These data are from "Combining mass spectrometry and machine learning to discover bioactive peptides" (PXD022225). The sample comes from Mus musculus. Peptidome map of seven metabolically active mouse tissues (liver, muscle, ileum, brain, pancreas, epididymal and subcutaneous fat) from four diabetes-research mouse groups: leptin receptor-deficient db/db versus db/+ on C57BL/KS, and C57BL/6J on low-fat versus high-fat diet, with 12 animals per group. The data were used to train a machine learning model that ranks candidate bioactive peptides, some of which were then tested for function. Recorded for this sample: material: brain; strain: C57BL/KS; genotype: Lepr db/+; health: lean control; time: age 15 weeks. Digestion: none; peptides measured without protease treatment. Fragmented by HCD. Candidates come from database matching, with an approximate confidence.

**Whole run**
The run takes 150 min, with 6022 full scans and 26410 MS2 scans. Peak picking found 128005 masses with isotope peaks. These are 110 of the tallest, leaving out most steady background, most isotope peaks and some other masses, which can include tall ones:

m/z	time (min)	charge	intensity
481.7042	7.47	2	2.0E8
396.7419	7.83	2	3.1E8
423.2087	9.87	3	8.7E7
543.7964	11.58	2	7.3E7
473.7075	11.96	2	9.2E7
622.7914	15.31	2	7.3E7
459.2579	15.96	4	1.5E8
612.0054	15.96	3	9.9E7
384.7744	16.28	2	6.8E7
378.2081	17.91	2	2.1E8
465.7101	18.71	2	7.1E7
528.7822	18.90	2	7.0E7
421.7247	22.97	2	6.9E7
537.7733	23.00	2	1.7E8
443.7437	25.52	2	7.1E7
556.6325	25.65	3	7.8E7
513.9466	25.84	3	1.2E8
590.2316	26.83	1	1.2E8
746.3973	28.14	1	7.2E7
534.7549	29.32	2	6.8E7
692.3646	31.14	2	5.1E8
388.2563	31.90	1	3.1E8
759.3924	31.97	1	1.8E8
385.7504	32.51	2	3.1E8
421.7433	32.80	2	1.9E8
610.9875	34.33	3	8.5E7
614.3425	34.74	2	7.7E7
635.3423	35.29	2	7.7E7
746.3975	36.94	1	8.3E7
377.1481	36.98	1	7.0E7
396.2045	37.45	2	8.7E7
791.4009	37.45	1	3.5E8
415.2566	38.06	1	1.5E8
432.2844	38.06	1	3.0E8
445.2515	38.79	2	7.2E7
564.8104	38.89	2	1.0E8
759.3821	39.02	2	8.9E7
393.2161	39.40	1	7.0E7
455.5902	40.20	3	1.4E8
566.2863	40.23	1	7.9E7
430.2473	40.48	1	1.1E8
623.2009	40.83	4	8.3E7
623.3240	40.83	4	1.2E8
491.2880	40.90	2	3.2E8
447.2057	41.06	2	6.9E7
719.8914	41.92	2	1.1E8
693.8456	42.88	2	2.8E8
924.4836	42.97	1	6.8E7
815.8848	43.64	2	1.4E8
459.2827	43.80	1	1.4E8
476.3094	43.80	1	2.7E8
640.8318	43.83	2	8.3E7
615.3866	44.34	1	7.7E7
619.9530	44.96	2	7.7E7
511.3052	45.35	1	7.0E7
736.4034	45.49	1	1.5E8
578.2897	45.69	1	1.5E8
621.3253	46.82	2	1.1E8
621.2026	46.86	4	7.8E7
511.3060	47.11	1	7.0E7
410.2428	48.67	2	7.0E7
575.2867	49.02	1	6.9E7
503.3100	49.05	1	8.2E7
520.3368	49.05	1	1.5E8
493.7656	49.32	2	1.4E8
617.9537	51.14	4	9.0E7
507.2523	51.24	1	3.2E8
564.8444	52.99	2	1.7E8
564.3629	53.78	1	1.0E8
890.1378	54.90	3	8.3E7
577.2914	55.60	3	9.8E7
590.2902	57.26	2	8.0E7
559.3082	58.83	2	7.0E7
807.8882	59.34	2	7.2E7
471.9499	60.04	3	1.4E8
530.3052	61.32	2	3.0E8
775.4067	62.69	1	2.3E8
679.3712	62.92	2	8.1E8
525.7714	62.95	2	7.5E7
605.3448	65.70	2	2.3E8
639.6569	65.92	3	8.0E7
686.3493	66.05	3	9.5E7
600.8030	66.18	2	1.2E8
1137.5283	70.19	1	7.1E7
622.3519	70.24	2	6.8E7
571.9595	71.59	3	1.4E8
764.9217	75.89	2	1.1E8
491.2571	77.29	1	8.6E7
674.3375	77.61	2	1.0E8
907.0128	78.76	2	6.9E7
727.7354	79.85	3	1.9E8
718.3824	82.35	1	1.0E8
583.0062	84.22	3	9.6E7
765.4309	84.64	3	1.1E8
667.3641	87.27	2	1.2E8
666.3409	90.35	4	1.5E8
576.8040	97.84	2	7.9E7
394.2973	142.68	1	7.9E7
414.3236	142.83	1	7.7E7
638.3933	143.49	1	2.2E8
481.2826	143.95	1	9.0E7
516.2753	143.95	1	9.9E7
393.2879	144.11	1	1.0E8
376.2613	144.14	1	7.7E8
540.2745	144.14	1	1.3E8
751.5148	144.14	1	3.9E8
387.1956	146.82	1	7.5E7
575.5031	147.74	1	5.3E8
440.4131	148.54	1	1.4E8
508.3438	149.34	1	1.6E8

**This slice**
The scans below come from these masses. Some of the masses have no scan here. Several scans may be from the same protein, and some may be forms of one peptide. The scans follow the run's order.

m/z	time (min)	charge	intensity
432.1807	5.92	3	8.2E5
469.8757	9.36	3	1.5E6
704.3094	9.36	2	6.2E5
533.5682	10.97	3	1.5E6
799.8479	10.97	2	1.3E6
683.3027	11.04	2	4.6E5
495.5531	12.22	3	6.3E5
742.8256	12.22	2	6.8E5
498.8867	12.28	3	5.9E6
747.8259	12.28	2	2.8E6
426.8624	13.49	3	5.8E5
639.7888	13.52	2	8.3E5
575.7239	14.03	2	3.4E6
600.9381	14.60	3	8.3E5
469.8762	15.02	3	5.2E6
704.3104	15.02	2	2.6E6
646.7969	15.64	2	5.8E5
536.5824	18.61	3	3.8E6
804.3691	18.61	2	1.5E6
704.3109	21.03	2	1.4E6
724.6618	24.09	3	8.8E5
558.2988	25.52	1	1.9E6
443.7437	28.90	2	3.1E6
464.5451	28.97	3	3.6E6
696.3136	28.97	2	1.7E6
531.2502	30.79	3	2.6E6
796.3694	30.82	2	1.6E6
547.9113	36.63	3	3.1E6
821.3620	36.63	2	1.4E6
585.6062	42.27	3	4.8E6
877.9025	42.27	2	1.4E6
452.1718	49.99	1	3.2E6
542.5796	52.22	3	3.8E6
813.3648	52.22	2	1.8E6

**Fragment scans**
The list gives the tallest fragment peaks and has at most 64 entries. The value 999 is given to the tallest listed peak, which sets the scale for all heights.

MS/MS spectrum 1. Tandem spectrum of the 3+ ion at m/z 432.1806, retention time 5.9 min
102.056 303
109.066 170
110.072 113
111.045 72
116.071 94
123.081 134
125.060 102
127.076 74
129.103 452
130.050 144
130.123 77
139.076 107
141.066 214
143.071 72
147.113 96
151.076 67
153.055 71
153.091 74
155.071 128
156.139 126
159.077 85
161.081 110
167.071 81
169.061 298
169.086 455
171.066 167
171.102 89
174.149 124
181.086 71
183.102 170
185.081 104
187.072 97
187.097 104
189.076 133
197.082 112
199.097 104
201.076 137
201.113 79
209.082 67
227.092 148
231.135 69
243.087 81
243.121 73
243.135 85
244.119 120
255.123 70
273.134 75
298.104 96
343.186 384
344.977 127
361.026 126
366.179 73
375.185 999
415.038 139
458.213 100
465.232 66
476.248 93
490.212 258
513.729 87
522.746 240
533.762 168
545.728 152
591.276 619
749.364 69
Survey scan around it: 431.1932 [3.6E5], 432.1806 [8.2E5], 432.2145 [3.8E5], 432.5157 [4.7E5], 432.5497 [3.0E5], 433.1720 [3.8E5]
Suggested sequence: EGEDDPDRSM[Oxidation]K
Assignment confidence: fair, 80%
Peaks accounted for:
a1 102.056
y1-H2O 129.103
y1 147.113
a2 159.077
b2-H2O 169.061
b2 187.072
b3-H2O 298.104
y6-CH4SO++ 343.186
y6-H2O++ 366.179
y6++ 375.185
y8-CH4SO++ 458.213
y8++ 490.212
y9-H2O++ 545.728
y6 749.364

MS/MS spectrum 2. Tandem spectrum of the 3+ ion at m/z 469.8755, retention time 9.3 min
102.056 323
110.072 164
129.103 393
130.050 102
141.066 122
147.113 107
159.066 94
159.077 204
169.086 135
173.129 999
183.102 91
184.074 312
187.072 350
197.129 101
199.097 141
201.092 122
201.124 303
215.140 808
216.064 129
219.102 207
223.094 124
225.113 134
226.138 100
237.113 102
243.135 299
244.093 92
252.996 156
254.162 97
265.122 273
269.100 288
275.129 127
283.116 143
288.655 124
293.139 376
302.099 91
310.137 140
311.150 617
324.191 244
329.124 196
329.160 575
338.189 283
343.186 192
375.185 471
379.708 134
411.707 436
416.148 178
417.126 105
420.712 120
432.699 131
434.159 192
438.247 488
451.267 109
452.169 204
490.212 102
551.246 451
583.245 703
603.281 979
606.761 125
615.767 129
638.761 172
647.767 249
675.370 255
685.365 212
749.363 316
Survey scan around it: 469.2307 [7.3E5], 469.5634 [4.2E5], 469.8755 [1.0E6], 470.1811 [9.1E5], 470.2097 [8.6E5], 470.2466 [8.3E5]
Suggested sequence: LEGEDDPDRSM[Oxidation]K
Assignment confidence: firm, 99%
Peaks accounted for:
immonium E 102.056
y1-H2O 129.103
y1 147.113
a2 215.140
b2 243.135
int. GED 302.099
y6-CH4SO++ 343.186
y6++ 375.185
int. GEDD 417.126
y7++ 432.699
y8++ 490.212
y10-CH4SO++ 551.246
y10++ 583.245
y11-CH4SO++ 615.767
y11-H2O++ 638.761
y11++ 647.767
y6-CH4SO 685.365
y6 749.363

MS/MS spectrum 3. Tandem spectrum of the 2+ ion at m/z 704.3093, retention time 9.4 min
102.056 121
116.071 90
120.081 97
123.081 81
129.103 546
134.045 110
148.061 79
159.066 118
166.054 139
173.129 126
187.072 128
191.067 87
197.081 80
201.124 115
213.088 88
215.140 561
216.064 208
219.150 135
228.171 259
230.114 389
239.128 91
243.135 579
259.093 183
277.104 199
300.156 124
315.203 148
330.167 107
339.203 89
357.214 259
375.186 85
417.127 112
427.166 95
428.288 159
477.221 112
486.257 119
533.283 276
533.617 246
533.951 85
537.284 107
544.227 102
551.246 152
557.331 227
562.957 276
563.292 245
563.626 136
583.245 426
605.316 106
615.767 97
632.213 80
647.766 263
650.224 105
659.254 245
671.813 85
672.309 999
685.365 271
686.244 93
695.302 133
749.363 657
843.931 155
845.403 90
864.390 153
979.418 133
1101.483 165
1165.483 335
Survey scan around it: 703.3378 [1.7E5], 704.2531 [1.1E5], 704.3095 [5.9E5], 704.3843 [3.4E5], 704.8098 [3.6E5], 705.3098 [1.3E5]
The same neutral mass as scan 2, in a different charge state and at about the same time. The peaks in common include that scan's b2, y6, y6++, y10++ and y11++.
Suggested sequence: LEGEDDPDRSM[Oxidation]K
Assignment confidence: firm, 99%
Peaks accounted for:
immonium E 102.056
y1-H2O 129.103
a2 215.140
b2 243.135
b3 300.156
y6++ 375.186
int. GEDD 417.127
y4 537.284
b5 544.227
y10-CH4SO++ 551.246
y10++ 583.245
y11-CH4SO++ 615.767
y11++ 647.766
b6 659.254
p-CH4SO++ 672.309
y6-CH4SO 685.365
p-H2O++ 695.302
y6 749.363
y7 864.390
y8 979.418
y10-CH4SO 1101.483
y10 1165.483

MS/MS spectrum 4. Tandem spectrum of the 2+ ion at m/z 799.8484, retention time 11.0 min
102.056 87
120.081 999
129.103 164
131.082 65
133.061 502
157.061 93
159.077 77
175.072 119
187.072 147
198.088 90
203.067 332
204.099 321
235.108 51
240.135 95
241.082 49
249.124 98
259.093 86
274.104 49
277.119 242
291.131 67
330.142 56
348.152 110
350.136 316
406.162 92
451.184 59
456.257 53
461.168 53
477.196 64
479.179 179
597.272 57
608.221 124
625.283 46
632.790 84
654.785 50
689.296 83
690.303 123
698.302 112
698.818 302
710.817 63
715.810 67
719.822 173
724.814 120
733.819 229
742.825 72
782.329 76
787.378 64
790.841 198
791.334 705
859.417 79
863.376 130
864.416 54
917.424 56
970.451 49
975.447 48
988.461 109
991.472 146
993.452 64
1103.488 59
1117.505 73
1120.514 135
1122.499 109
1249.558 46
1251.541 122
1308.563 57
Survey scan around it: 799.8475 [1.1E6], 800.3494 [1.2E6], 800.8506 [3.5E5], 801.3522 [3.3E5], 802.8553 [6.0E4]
Suggested sequence: SDFEEKKEEEGSAN
Assignment confidence: firm, 99%
Peaks accounted for:
immonium E 102.056
immonium F 120.081
int. SA-CO 131.082
y1 133.061
int. SA 159.077
a2 175.072
y2-NH3 187.072
b2 203.067
y2 204.099
int. EE-H2O 241.082
int. FE-CO 249.124
int. EE 259.093
y3-NH3 274.104
int. FE 277.119
y3 291.131
y4-H2O 330.142
y4 348.152
b3 350.136
int. FEE 406.162
a4 451.184
b4-H2O 461.168
y5 477.196
b4 479.179
b5 608.221
y11++ 625.283
b11++ 654.785
b12-H2O++ 689.296
y12-NH3++ 690.303
b12++ 698.302
y12++ 698.818
b13-H2O++ 724.814
b13++ 733.819
p-H2O++ 790.841
p-NH3++ 791.334
y8 863.376
b7 864.416
b8-H2O 975.447
y9 991.472
b8 993.452
y10-NH3 1103.488
y10 1120.514
b9 1122.499
y11 1249.558
b10 1251.541
b11 1308.563

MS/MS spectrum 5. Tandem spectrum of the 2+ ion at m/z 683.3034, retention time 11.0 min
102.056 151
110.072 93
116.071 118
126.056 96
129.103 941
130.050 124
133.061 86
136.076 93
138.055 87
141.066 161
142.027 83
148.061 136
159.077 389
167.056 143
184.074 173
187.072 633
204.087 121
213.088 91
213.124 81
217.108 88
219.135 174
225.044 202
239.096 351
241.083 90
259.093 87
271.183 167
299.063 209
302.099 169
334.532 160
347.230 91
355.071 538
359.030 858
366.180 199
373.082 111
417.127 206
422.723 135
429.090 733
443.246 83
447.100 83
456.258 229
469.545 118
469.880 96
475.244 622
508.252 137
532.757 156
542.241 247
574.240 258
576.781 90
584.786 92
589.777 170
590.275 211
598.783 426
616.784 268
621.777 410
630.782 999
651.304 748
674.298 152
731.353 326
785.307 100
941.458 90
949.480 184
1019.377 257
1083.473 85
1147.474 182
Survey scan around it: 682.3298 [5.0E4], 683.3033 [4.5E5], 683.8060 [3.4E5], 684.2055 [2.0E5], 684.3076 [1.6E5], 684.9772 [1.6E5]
Suggested sequence: GEDDPDRSM[Oxidation]KLS
Assignment confidence: firm, 99%
Peaks accounted for:
immonium E 102.056
a2 159.077
b2 187.072
y2 219.135
b3 302.099
y3 347.230
b4 417.127
y8-CH4SO++ 443.246
y8++ 475.244
y9++ 532.757
b10++ 574.240
y10++ 590.275
b11-H2O++ 621.777
b11++ 630.782
p-CH4SO++ 651.304
p-H2O++ 674.298
int. PDRSM[Oxidation]K 731.353
b7 785.307
y8 949.480
b9 1019.377
b10-CH4SO 1083.473
b10 1147.474

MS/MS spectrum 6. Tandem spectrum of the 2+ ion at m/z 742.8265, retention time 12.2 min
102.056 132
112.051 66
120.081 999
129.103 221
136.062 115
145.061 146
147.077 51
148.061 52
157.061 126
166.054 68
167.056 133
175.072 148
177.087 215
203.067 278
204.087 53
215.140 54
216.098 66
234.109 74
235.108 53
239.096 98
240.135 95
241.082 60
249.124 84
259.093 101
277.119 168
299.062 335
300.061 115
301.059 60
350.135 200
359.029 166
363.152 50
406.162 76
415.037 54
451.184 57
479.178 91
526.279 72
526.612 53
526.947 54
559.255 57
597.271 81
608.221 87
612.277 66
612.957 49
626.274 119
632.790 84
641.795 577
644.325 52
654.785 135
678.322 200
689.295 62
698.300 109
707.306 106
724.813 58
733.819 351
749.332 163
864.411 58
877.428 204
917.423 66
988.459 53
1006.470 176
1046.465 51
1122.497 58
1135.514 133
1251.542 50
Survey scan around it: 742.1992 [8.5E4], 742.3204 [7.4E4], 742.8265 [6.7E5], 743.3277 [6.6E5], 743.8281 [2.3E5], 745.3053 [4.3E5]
Compared with scan 4, this peptide measures about 114.04 Da lighter. The peaks in common include scan 4's b3, b4, b5, b7, b9, b10, b11++ and b12++. Shifted by that mass: scan 4's y3 to 177.087 (y2 here), y4 to 234.109 (y3 here), y5 to 363.152 (y4 here), y8 to 749.332 (y7 here), y9 to 877.428 (y8 here).
Suggested sequence: SDFEEKKEEEGSA
Assignment confidence: firm, 99%
Peaks accounted for:
immonium E 102.056
immonium F 120.081
int. GS 145.061
a2 175.072
y2 177.087
b2 203.067
y3-H2O 216.098
y3 234.109
int. EE-H2O 241.082
int. FE-CO 249.124
int. EE 259.093
int. FE 277.119
b3 350.135
y4 363.152
int. FEE 406.162
a4 451.184
b4 479.178
y10-H2O++ 559.255
b5 608.221
b10++ 626.274
y11-H2O++ 632.790
y11++ 641.795
b11++ 654.785
b12-H2O++ 689.295
b12++ 698.300
p-H2O++ 733.819
y7 749.332
b7 864.411
y8 877.428
y9-H2O 988.459
y9 1006.470
b9 1122.497
y10 1135.514
b10 1251.542

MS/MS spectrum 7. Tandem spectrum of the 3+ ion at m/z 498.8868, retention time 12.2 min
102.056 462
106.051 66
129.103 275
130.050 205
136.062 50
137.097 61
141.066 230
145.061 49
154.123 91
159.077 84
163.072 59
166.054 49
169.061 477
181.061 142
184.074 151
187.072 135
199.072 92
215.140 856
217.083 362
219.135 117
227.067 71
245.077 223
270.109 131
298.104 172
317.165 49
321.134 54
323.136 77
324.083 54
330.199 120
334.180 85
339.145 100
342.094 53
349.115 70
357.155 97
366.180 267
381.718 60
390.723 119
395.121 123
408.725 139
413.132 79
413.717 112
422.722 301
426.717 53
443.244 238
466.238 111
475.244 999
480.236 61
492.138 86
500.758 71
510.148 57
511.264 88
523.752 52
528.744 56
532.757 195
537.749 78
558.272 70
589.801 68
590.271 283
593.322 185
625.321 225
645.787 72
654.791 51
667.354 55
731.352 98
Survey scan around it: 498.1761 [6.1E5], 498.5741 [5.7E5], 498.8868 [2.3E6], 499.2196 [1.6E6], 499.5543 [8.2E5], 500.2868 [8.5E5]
Relative to scan 5, the neutral mass is about 129.05 Da heavier. Shared peaks include scan 5's y2, y8++, y9++ and y10++.
Suggested sequence: EGEDDPDRSM[Oxidation]KLS
Assignment confidence: firm, 99%
Peaks accounted for:
a1 102.056
y1 106.051
a2 159.077
b2-H2O 169.061
b2 187.072
y2 219.135
b3-H2O 298.104
b4-H2O 413.132
y7++ 426.717
y8-CH4SO++ 443.244
y8-H2O++ 466.238
y8++ 475.244
y9-CH4SO++ 500.758
y9-H2O++ 523.752
y9++ 532.757
y10-CH4SO++ 558.272
y10++ 590.271
y11-H2O++ 645.787
y11++ 654.791
int. PDRSM[Oxidation]K 731.352

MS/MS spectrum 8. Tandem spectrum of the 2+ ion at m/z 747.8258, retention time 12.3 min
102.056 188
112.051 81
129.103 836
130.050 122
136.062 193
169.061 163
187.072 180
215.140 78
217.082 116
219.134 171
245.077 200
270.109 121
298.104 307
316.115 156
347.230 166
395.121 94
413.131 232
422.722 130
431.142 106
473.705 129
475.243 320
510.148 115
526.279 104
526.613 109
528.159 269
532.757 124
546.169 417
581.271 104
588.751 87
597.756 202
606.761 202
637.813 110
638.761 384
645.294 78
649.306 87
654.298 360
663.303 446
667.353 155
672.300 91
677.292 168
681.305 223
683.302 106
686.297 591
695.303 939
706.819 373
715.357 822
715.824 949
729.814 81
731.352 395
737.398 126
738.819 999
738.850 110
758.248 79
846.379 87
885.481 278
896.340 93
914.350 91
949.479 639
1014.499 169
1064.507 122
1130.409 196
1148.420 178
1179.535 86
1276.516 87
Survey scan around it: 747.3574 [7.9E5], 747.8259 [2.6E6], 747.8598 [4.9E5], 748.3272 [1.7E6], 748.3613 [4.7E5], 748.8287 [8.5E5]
The same neutral mass as scan 7, at another charge and at about the same time. The peaks in common include that scan's b2, y2, y8++ and y9++.
Suggested sequence: EGEDDPDRSM[Oxidation]KLS
Assignment confidence: firm, 99%
Peaks accounted for:
a1 102.056
b2-H2O 169.061
b2 187.072
int. ED-CO 217.082
y2 219.134
int. ED 245.077
b3-H2O 298.104
b3 316.115
y3 347.230
b4-H2O 413.131
b4 431.142
y8++ 475.243
b5-H2O 528.159
y9++ 532.757
b5 546.169
y10-H2O++ 581.271
b11++ 638.761
y12++ 683.302
b12-H2O++ 686.297
b12++ 695.303
p-CH4SO++ 715.824
int. PDRSM[Oxidation]K 731.352
y6 737.398
p-H2O++ 738.819
b7 758.248
y8-CH4SO 885.481
b8-H2O 896.340
b8 914.350
y8 949.479
y9 1064.507
b10-H2O 1130.409
b10 1148.420
y10 1179.535
b11 1276.516

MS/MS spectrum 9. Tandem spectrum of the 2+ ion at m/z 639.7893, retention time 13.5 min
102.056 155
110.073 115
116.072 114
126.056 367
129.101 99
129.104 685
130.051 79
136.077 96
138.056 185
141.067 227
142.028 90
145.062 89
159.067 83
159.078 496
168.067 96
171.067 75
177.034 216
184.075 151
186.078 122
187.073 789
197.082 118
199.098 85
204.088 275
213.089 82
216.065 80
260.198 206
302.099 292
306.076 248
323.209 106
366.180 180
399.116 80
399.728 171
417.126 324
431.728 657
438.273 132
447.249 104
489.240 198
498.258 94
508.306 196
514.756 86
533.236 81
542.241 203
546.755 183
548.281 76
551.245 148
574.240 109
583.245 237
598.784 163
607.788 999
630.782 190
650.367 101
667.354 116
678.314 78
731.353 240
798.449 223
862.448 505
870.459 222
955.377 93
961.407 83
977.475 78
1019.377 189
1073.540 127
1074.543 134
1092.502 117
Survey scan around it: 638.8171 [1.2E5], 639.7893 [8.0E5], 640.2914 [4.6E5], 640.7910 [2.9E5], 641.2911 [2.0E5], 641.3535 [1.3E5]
Relative to scan 5, this peptide measures about 87.03 Da lighter. Shared peaks include scan 5's b2, b3, b4, b9 and b10++. Shifted by that mass, divided by the ion's charge: that scan's y3 to 260.198 (y2 here), y8 to 862.448 (y7 here), y8++ to 431.728 (y7++ here), y9++ to 489.240 (y8++ here), y10++ to 546.755 (y9++ here).
Suggested sequence: GEDDPDRSM[Oxidation]KL
Assignment confidence: firm, 99%
Peaks accounted for:
immonium E 102.056
a2 159.078
b2 187.073
y2 260.198
b3 302.099
b4-H2O 399.116
y7-CH4SO++ 399.728
b4 417.126
y7++ 431.728
y8++ 489.240
y9-CH4SO++ 514.756
y9++ 546.755
b10++ 574.240
p-CH4SO++ 607.788
p-H2O++ 630.782
y5 650.367
int. PDRSM[Oxidation]K 731.353
y7-CH4SO 798.449
y7 862.448
b9-CH4SO 955.377
y8 977.475
b9 1019.377
y9 1092.502

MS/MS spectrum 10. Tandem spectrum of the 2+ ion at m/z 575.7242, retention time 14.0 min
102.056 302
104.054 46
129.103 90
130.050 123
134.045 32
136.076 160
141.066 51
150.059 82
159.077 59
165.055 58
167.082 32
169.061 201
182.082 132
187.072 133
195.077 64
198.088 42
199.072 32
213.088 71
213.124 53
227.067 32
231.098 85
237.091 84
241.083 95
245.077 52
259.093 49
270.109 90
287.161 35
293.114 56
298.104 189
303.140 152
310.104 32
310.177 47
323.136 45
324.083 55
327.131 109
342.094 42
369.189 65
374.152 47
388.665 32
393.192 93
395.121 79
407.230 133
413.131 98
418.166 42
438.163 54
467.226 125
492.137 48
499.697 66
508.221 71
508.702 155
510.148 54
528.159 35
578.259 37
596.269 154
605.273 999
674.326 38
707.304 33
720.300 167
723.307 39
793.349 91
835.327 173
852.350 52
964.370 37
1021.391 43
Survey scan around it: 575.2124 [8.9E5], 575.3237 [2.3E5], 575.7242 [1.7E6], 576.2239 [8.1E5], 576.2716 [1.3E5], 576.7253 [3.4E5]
Compared with scan 8, the neutral mass is about 344.20 Da lighter. Recurring here: scan 8's b2. Moved by the same mass, divided by the ion's charge: scan 8's y6 to 393.192 (y3 here), y8 to 605.273 (y5 here), y8++ to 303.140 (y5++ here), y9 to 720.300 (y6 here), y10 to 835.327 (y7 here).
Suggested sequence: EGEDDPDRSM
Assignment confidence: firm, 99%
Peaks accounted for:
a1 102.056
immonium M 104.054
y1 150.059
a2 159.077
b2-H2O 169.061
b2 187.072
int. DP 213.088
int. ED-H2O 227.067
y2 237.091
int. ED 245.077
b3-H2O 298.104
y5++ 303.140
int. PDR 369.189
y3 393.192
b4-H2O 413.131
y7++ 418.166
y4 508.221
b5-H2O 528.159
y5 605.273
y6 720.300
y7 835.327
y8 964.370
y9 1021.391

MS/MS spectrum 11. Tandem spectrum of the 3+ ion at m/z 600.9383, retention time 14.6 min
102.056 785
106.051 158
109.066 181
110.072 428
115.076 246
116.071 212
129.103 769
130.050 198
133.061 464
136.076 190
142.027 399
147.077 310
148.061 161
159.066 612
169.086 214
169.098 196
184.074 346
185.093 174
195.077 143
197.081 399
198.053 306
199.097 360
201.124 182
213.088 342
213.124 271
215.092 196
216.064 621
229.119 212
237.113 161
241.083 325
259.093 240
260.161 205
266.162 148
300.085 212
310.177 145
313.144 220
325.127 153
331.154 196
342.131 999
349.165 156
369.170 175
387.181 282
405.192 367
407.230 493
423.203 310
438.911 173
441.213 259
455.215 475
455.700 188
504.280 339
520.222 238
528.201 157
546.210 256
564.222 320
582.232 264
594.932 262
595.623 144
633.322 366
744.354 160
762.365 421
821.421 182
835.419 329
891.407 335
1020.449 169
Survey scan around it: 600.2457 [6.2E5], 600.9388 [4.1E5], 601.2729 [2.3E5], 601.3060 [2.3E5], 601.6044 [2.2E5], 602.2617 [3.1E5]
Suggested sequence: HKQEEEEEEEERLS
Assignment confidence: firm, 98%
Peaks accounted for:
immonium E 102.056
y1 106.051
immonium H 110.072
y2-H2O 201.124
b2 266.162
b7++ 455.700
y4 504.280
b8++ 520.222
p-H2O+++ 594.932
y5 633.322
y6-H2O 744.354
y6 762.365
y7 891.407
y8 1020.449

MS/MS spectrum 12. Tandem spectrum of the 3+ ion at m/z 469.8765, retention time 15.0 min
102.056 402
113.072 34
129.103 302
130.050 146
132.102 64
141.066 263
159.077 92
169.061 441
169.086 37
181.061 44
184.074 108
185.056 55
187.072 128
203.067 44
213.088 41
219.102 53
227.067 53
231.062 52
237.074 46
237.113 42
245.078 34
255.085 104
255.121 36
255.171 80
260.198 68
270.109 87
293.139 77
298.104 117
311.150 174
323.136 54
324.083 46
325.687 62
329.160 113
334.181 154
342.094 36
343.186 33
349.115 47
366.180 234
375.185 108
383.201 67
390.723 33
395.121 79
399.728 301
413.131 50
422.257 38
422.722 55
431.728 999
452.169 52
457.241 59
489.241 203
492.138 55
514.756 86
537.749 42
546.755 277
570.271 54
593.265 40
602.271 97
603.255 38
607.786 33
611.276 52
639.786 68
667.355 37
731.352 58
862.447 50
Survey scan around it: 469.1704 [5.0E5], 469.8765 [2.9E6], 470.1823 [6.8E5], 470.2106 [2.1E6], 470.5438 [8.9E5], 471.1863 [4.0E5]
Against scan 8, the neutral mass is about 87.03 Da lighter. Recurring here: that scan's b2. Moved by the same mass, divided by the ion's charge: scan 8's y2 to 132.102 (y1 here), y3 to 260.198 (y2 here), y8 to 862.447 (y7 here), y8++ to 431.728 (y7++ here), y9++ to 489.241 (y8++ here).
Suggested sequence: EGEDDPDRSM[Oxidation]KL
Assignment confidence: firm, 99%
Peaks accounted for:
a1 102.056
y1 132.102
a2 159.077
b2-H2O 169.061
b2 187.072
int. DD-CO 203.067
int. DP 213.088
int. ED-H2O 227.067
int. DD 231.062
int. ED 245.078
y2 260.198
b3-H2O 298.104
y5++ 325.687
y6++ 383.201
y7-CH4SO++ 399.728
b4-H2O 413.131
y7-H2O++ 422.722
y7++ 431.728
y8-CH4SO++ 457.241
y8++ 489.241
y9-CH4SO++ 514.756
y9-H2O++ 537.749
y9++ 546.755
y10-H2O++ 602.271
int. PDRSM[Oxidation] 603.255
y11-CH4SO++ 607.786
y10++ 611.276
y11++ 639.786
int. PDRSM[Oxidation]K 731.352
y7 862.447

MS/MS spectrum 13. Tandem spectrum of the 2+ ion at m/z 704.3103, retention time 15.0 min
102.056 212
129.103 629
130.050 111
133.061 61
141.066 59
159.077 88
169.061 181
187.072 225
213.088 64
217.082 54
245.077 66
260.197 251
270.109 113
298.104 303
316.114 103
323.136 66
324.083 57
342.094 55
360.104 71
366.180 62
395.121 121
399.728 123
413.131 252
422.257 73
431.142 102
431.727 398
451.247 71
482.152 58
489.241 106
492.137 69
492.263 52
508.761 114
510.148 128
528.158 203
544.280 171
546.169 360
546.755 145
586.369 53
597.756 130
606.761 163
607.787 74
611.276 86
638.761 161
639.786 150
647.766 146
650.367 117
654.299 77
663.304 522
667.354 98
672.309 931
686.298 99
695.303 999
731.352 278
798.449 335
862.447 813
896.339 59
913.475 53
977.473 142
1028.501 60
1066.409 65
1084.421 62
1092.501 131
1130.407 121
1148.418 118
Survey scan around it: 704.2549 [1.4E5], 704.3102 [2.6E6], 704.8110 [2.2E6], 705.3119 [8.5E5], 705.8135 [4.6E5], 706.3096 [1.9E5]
Same neutral mass as scan 12, at another charge and at about the same time. Shared peaks include scan 12's b2, y2, y7, y7++, y8++, y9++, y10++ and y11++.
Suggested sequence: EGEDDPDRSM[Oxidation]KL
Assignment confidence: firm, 99%
Peaks accounted for:
a1 102.056
a2 159.077
b2-H2O 169.061
b2 187.072
int. DP 213.088
int. ED-CO 217.082
int. ED 245.077
y2 260.197
b3-H2O 298.104
b3 316.114
int. EDD-H2O 342.094
int. EDD 360.104
y7-CH4SO++ 399.728
b4-H2O 413.131
b4 431.142
y7++ 431.727
y8++ 489.241
b5-H2O 528.158
b5 546.169
y9++ 546.755
y5-CH4SO 586.369
y11-CH4SO++ 607.787
y10++ 611.276
b11++ 638.761
y11++ 639.786
y5 650.367
p-CH4SO++ 672.309
p-H2O++ 695.303
int. PDRSM[Oxidation]K 731.352
y7-CH4SO 798.449
y7 862.447
b8-H2O 896.339
y8-CH4SO 913.475
y8 977.473
y9-CH4SO 1028.501
b10-CH4SO 1084.421
y9 1092.501
b10-H2O 1130.407
b10 1148.418

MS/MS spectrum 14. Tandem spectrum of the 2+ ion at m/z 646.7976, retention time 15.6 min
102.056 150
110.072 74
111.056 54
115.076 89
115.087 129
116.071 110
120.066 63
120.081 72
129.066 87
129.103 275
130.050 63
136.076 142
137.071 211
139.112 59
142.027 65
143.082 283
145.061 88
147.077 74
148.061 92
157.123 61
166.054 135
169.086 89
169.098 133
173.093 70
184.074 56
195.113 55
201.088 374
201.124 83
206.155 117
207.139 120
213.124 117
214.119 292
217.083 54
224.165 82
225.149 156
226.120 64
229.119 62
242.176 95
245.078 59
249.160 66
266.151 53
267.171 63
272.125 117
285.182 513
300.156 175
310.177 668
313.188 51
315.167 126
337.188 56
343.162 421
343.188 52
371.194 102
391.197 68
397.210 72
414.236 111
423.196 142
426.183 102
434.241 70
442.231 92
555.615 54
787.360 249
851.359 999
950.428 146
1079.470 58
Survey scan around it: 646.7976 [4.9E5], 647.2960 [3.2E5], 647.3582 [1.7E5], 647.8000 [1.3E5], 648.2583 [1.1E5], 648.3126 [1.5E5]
Suggested sequence: AAAEVPSRDTM[Oxidation]E
Assignment confidence: good, 90%
Peaks accounted for:
immonium E 102.056
a2 115.087
y1-H2O 130.050
b2 143.082
y1 148.061
b3 214.119
int. AAE 272.125
int. AEV 300.156
a4 315.167
b4 343.162
int. AAEV 371.194
int. AEVP 397.210
a5 414.236
y7++ 426.183
b5 442.231
y7-CH4SO 787.360
y7 851.359
y8 950.428
y9 1079.470

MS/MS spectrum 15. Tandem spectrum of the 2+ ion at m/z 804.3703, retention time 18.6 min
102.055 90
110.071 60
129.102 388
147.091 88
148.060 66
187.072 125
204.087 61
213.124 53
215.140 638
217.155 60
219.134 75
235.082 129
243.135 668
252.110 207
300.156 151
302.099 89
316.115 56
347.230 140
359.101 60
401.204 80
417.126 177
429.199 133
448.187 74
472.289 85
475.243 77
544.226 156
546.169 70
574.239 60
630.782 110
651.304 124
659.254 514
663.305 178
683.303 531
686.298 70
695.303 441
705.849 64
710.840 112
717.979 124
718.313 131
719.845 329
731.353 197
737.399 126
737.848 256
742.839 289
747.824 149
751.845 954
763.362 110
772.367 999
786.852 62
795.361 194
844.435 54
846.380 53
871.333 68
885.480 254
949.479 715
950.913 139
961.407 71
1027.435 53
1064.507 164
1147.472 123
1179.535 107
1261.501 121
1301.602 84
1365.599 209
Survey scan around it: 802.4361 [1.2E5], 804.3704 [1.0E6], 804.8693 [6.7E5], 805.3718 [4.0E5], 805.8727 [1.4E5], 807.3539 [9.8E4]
Compared with scan 7, this peptide measures about 113.09 Da heavier. Shared peaks include that scan's y2 and y8++. Shifted by that mass: that scan's b2 to 300.156 (b3 here).
Suggested sequence: LEGEDDPDRSM[Oxidation]KLS
Assignment confidence: firm, 99%
Peaks accounted for:
immonium E 102.055
int. EG 187.072
a2 215.140
y2 219.134
b2 243.135
b3 300.156
int. GED 302.099
int. EGE 316.115
y3 347.230
a4 401.204
int. GEDD 417.126
b4 429.199
y8++ 475.243
b5 544.226
y12-CH4SO++ 651.304
b6 659.254
y12++ 683.303
b12-H2O++ 686.298
b12++ 695.303
int. PDRSM[Oxidation]K 731.353
y6 737.399
b13-H2O++ 742.839
y13++ 747.824
b13++ 751.845
p-CH4SO++ 772.367
p-H2O++ 795.361
b8 871.333
y8-CH4SO 885.480
y8 949.479
b9 1027.435
y9 1064.507
y10 1179.535
b11 1261.501
y12-CH4SO 1301.602
y12 1365.599

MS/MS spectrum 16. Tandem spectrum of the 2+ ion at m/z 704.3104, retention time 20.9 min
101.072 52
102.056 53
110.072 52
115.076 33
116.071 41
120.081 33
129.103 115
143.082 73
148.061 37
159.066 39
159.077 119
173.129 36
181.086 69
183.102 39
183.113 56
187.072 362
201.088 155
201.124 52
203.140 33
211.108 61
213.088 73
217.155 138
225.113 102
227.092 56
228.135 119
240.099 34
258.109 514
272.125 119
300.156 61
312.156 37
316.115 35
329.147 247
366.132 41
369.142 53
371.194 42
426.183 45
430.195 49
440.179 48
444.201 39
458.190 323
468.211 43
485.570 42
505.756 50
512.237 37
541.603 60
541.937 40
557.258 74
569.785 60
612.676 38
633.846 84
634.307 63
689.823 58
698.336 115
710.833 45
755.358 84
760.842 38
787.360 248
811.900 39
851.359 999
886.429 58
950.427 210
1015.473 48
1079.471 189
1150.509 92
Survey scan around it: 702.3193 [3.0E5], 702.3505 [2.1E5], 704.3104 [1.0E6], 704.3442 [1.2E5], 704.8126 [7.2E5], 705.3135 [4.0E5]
Compared with scan 14, the neutral mass is about 115.03 Da heavier. The peaks in common include that scan's y1, y7, y7++, y8 and y9. Shifted by that mass: scan 14's b2 to 258.109 (b3 here), b3 to 329.147 (b4 here), b4 to 458.190 (b5 here), b5 to 557.258 (b6 here).
Suggested sequence: DAAAEVPSRDTM[Oxidation]E
Assignment confidence: firm, 99%
Peaks accounted for:
immonium E 102.056
int. AA 143.082
y1 148.061
a2 159.077
b2 187.072
int. AE 201.088
b3-H2O 240.099
b3 258.109
int. AAE 272.125
int. AEV 300.156
b4 329.147
y6-NH3++ 369.142
int. AAEV 371.194
y7++ 426.183
a5 430.195
b5-H2O 440.179
b5 458.190
b6 557.258
y7-CH4SO 787.360
y7 851.359
y8-CH4SO 886.429
y8 950.427
y9-CH4SO 1015.473
y9 1079.471
y10 1150.509

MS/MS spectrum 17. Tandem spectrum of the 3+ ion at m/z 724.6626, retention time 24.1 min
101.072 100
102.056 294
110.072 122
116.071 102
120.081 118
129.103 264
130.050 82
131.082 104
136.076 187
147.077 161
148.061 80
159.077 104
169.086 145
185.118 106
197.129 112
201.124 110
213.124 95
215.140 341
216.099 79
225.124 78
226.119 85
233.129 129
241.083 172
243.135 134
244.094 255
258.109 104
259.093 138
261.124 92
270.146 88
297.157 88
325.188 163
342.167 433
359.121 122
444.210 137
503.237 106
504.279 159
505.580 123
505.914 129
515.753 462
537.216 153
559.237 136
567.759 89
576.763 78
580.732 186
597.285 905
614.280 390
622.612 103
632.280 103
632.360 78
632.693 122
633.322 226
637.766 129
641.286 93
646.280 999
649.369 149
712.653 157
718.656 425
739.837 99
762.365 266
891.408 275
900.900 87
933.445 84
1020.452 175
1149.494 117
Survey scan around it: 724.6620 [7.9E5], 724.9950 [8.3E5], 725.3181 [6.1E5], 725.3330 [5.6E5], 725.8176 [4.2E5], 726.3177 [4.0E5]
Compared with scan 11, this peptide measures about 371.17 Da heavier. Recurring here: scan 11's y4, y5, y6, y7 and y8. Moved by the same mass, divided by the ion's charge: scan 11's b7++ to 641.286 (b10++ here).
Suggested sequence: ELEHKQEEEEEEEERLS
Assignment confidence: firm, 99%
Peaks accounted for:
immonium Q 101.072
a1 102.056
immonium H 110.072
y2-H2O 201.124
a2 215.140
b2-H2O 225.124
b2 243.135
b8-H2O++ 503.237
y4 504.279
b9-H2O++ 567.759
b9++ 576.763
b10-H2O++ 632.280
y5 633.322
b10++ 641.286
p-H2O+++ 718.656
y6 762.365
y7 891.408
y14++ 900.900
y8 1020.452
y9 1149.494

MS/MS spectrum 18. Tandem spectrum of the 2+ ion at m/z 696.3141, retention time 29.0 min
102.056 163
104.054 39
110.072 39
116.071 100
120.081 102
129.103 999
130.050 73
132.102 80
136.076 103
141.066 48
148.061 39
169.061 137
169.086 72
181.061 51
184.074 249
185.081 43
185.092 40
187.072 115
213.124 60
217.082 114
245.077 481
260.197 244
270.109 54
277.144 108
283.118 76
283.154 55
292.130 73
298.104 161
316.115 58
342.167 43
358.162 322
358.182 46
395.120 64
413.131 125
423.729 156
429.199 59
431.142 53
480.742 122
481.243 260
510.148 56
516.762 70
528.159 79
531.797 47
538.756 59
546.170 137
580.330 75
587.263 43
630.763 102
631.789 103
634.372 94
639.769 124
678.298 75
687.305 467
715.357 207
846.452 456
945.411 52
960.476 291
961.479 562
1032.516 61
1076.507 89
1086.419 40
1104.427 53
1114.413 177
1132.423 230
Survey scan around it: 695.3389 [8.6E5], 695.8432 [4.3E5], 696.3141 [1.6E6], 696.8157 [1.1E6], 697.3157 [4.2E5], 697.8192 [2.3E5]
Relative to scan 13, the neutral mass is about 15.99 Da lighter. The peaks in common include scan 13's b2, b3, b4, b5 and y2. Shifted by that mass, divided by the ion's charge: that scan's b10 to 1132.423, b11++ to 630.763, y5 to 634.372, y7 to 846.452, y7++ to 423.729.
Suggested sequence: EGEDDPDRSMKL
Assignment confidence: firm, 99%
Peaks accounted for:
a1 102.056
immonium M 104.054
y1 132.102
b2-H2O 169.061
b2 187.072
int. ED-CO 217.082
int. ED 245.077
y2 260.197
b3-H2O 298.104
b3 316.115
b4-H2O 413.131
y7++ 423.729
b4 431.142
y8++ 481.243
b5-H2O 528.159
y9++ 538.756
b5 546.170
int. PDRSM 587.263
b11++ 630.763
y11++ 631.789
y5 634.372
p-H2O++ 687.305
int. PDRSMK 715.357
y7 846.452
y8 961.479
y9 1076.507
a10 1104.427
b10-H2O 1114.413
b10 1132.423

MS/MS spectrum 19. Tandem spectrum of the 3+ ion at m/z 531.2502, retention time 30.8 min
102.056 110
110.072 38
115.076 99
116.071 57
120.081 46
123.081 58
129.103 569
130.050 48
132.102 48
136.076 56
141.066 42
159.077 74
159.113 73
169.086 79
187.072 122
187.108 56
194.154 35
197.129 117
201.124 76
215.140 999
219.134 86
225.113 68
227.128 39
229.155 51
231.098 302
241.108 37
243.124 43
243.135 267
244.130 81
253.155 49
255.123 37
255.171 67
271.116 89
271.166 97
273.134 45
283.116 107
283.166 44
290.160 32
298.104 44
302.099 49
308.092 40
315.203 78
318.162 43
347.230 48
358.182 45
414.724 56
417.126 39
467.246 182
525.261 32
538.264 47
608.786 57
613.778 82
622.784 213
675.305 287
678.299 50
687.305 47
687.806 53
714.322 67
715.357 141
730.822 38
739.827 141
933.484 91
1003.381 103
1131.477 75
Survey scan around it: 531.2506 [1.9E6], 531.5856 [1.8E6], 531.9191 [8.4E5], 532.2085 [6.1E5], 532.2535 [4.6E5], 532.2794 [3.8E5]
Compared with scan 15, the neutral mass is about 16.00 Da lighter. Recurring here: that scan's b2, y2 and y3. Moved by the same mass, divided by the ion's charge: scan 15's b12++ to 687.305, y8 to 933.484, y8++ to 467.246, y12++ to 675.305, y13++ to 739.827.
Suggested sequence: LEGEDDPDRSMKLS
Assignment confidence: good, 90%
Peaks accounted for:
immonium E 102.056
y2-H2O 201.124
a2 215.140
y2 219.134
b2 243.135
int. GED 302.099
y3 347.230
int. GEDD 417.126
y8++ 467.246
y12++ 675.305
b12-H2O++ 678.299
b12++ 687.305
b12++ isotope 687.806
int. PDRSMK 715.357
y13-H2O++ 730.822
y13++ 739.827
y8 933.484

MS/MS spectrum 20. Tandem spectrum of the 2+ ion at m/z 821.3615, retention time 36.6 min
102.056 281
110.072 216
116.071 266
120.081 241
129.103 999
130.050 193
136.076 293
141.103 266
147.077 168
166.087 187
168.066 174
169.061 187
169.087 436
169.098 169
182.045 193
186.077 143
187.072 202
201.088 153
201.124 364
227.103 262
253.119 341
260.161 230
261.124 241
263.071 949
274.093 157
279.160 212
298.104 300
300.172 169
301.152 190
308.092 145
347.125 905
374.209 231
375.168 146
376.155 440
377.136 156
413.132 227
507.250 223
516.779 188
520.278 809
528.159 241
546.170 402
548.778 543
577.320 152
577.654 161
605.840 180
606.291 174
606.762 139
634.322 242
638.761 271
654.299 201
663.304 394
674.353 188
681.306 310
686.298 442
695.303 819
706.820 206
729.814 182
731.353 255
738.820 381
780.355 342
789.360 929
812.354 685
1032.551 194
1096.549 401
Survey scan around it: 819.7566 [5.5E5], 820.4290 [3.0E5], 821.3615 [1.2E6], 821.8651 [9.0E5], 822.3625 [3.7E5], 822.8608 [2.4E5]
Against scan 7, this peptide measures about 147.07 Da heavier. Recurring here: that scan's b2. Shifted by that mass, divided by the ion's charge: that scan's y1 to 253.119 (y2 here), y8++ to 548.778 (y9++ here), y9++ to 606.291 (y10++ here).
Suggested sequence: EGEDDPDRSM[Oxidation]KLSF
Assignment confidence: good, 90%
Peaks accounted for:
a1 102.056
immonium F 120.081
y1 166.087
b2-H2O 169.061
b2 187.072
y2 253.119
b3-H2O 298.104
b4-H2O 413.132
y9-CH4SO++ 516.779
b5-H2O 528.159
b5 546.170
y9++ 548.778
y10++ 606.291
b11++ 638.761
b12-H2O++ 686.298
b12++ 695.303
b13-H2O++ 729.814
int. PDRSM[Oxidation]K 731.353
b13++ 738.820
p-CH4SO++ 789.360
p-H2O++ 812.354
y9-CH4SO 1032.551
y9 1096.549

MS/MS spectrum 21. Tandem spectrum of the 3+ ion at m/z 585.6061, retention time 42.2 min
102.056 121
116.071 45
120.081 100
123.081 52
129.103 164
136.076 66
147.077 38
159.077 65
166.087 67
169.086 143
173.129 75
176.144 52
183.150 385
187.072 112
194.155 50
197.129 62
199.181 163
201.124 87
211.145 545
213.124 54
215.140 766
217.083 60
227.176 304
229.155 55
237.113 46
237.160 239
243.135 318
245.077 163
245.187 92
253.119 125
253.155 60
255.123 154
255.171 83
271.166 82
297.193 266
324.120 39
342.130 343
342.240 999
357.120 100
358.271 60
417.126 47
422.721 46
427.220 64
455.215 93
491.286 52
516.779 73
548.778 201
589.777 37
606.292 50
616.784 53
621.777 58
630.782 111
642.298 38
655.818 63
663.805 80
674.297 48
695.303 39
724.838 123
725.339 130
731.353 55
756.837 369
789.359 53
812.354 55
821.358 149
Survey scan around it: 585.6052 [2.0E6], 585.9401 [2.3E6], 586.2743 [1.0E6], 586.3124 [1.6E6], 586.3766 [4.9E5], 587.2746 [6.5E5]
Relative to scan 20, this peptide measures about 113.09 Da heavier. The peaks in common include scan 20's y1, y2, y9++ and y10++. Shifted by that mass, divided by the ion's charge: that scan's b11++ to 695.303 (b12++ here).
Suggested sequence: LEGEDDPDRSM[Oxidation]KLSF
Assignment confidence: firm, 99%
Peaks accounted for:
immonium E 102.056
immonium F 120.081
y1 166.087
a2 215.140
b2 243.135
y2 253.119
int. GEDD 417.126
y9-CH4SO++ 516.779
y9++ 548.778
y10++ 606.292
y11++ 663.805
b12++ 695.303
y13-CH4SO++ 724.838
y13-CH4SO++ isotope 725.339
int. PDRSM[Oxidation]K 731.353
y13++ 756.837
y14-CH4SO++ 789.359
y14-H2O++ 812.354
y14++ 821.358

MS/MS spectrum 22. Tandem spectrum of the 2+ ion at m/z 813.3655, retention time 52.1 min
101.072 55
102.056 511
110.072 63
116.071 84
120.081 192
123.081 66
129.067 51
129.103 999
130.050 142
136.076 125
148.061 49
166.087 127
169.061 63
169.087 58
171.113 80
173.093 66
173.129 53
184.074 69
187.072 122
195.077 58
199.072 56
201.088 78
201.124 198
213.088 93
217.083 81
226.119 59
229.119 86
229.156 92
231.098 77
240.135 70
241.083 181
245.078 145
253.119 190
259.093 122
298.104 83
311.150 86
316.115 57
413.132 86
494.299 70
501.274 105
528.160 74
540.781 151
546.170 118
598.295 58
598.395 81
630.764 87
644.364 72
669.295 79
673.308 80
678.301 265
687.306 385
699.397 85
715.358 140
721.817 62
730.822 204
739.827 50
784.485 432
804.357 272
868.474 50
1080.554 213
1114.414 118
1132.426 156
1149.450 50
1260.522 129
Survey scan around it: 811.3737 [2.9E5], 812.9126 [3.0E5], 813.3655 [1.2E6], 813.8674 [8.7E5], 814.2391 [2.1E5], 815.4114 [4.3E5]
Relative to scan 20, this peptide measures about 15.99 Da lighter. The peaks in common include that scan's b2, b5, y1 and y2. Shifted by that mass, divided by the ion's charge: scan 20's b11++ to 630.764, b12++ to 687.306, b13++ to 730.822, y9 to 1080.554, y9++ to 540.781.
Suggested sequence: EGEDDPDRSMKLSF
Assignment confidence: firm, 99%
Peaks accounted for:
a1 102.056
immonium F 120.081
y1 166.087
b2-H2O 169.061
int. LS-CO 173.129
b2 187.072
int. LS 201.124
int. DP 213.088
int. ED-CO 217.083
int. ED 245.078
y2 253.119
b3-H2O 298.104
b3 316.115
b4-H2O 413.132
y4 494.299
b5-H2O 528.160
y9++ 540.781
b5 546.170
y10++ 598.295
b11++ 630.764
b12-H2O++ 678.301
b12++ 687.306
int. PDRSMK 715.358
b13-H2O++ 721.817
b13++ 730.822
p-H2O++ 804.357
y7 868.474
y9 1080.554
b10-H2O 1114.414
b10 1132.426
b11 1260.522

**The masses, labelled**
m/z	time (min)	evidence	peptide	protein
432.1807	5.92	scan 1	EGEDDPDRSM[Oxidation]K (uncertain)	Chga, if the peptide is right
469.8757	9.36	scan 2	LEGEDDPDRSM[Oxidation]K	Chga
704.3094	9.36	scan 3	LEGEDDPDRSM[Oxidation]K	Chga
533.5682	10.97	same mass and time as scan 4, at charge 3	SDFEEKKEEEGSAN	Chga
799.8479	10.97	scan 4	SDFEEKKEEEGSAN	Chga
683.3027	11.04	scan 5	GEDDPDRSM[Oxidation]KLS	Chga
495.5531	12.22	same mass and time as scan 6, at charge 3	SDFEEKKEEEGSA	Chga
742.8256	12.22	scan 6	SDFEEKKEEEGSA	Chga
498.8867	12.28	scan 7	EGEDDPDRSM[Oxidation]KLS	Chga
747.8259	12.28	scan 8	EGEDDPDRSM[Oxidation]KLS	Chga
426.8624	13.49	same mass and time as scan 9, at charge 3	GEDDPDRSM[Oxidation]KL	Chga
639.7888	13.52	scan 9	GEDDPDRSM[Oxidation]KL	Chga
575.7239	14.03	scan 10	EGEDDPDRSM	Chga
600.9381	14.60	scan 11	HKQEEEEEEEERLS	Chga
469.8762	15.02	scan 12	EGEDDPDRSM[Oxidation]KL	Chga
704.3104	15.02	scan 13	EGEDDPDRSM[Oxidation]KL	Chga
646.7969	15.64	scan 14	AAAEVPSRDTM[Oxidation]E	Chga
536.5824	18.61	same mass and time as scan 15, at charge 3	LEGEDDPDRSM[Oxidation]KLS	Chga
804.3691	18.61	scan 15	LEGEDDPDRSM[Oxidation]KLS	Chga
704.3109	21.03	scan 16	DAAAEVPSRDTM[Oxidation]E	Chga
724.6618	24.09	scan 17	ELEHKQEEEEEEEERLS	Chga
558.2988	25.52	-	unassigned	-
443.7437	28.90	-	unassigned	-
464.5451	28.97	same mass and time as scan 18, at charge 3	EGEDDPDRSMKL	Chga
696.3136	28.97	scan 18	EGEDDPDRSMKL	Chga
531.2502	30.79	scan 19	LEGEDDPDRSMKLS	Chga
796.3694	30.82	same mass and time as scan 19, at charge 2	LEGEDDPDRSMKLS	Chga
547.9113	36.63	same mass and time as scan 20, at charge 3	EGEDDPDRSM[Oxidation]KLSF	Chga
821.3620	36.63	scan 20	EGEDDPDRSM[Oxidation]KLSF	Chga
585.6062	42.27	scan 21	LEGEDDPDRSM[Oxidation]KLSF	Chga
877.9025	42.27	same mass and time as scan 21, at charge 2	LEGEDDPDRSM[Oxidation]KLSF	Chga
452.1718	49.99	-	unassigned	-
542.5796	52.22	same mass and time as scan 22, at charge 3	EGEDDPDRSMKLSF	Chga
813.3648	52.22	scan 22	EGEDDPDRSMKLSF	Chga

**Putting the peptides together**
- Scans 2, 3, 4, 5, 6, 7, 8, 9, 10, 11, 12, 13, 14, 15, 16, 17, 18, 19, 20, 21 and 22: 15 peptides of Chromogranin-A (Chga, P26339). These scans cover residues 139-151, 334-350, 374-388 and 419-432 of its 463 residues. Scan 1 may belong here too.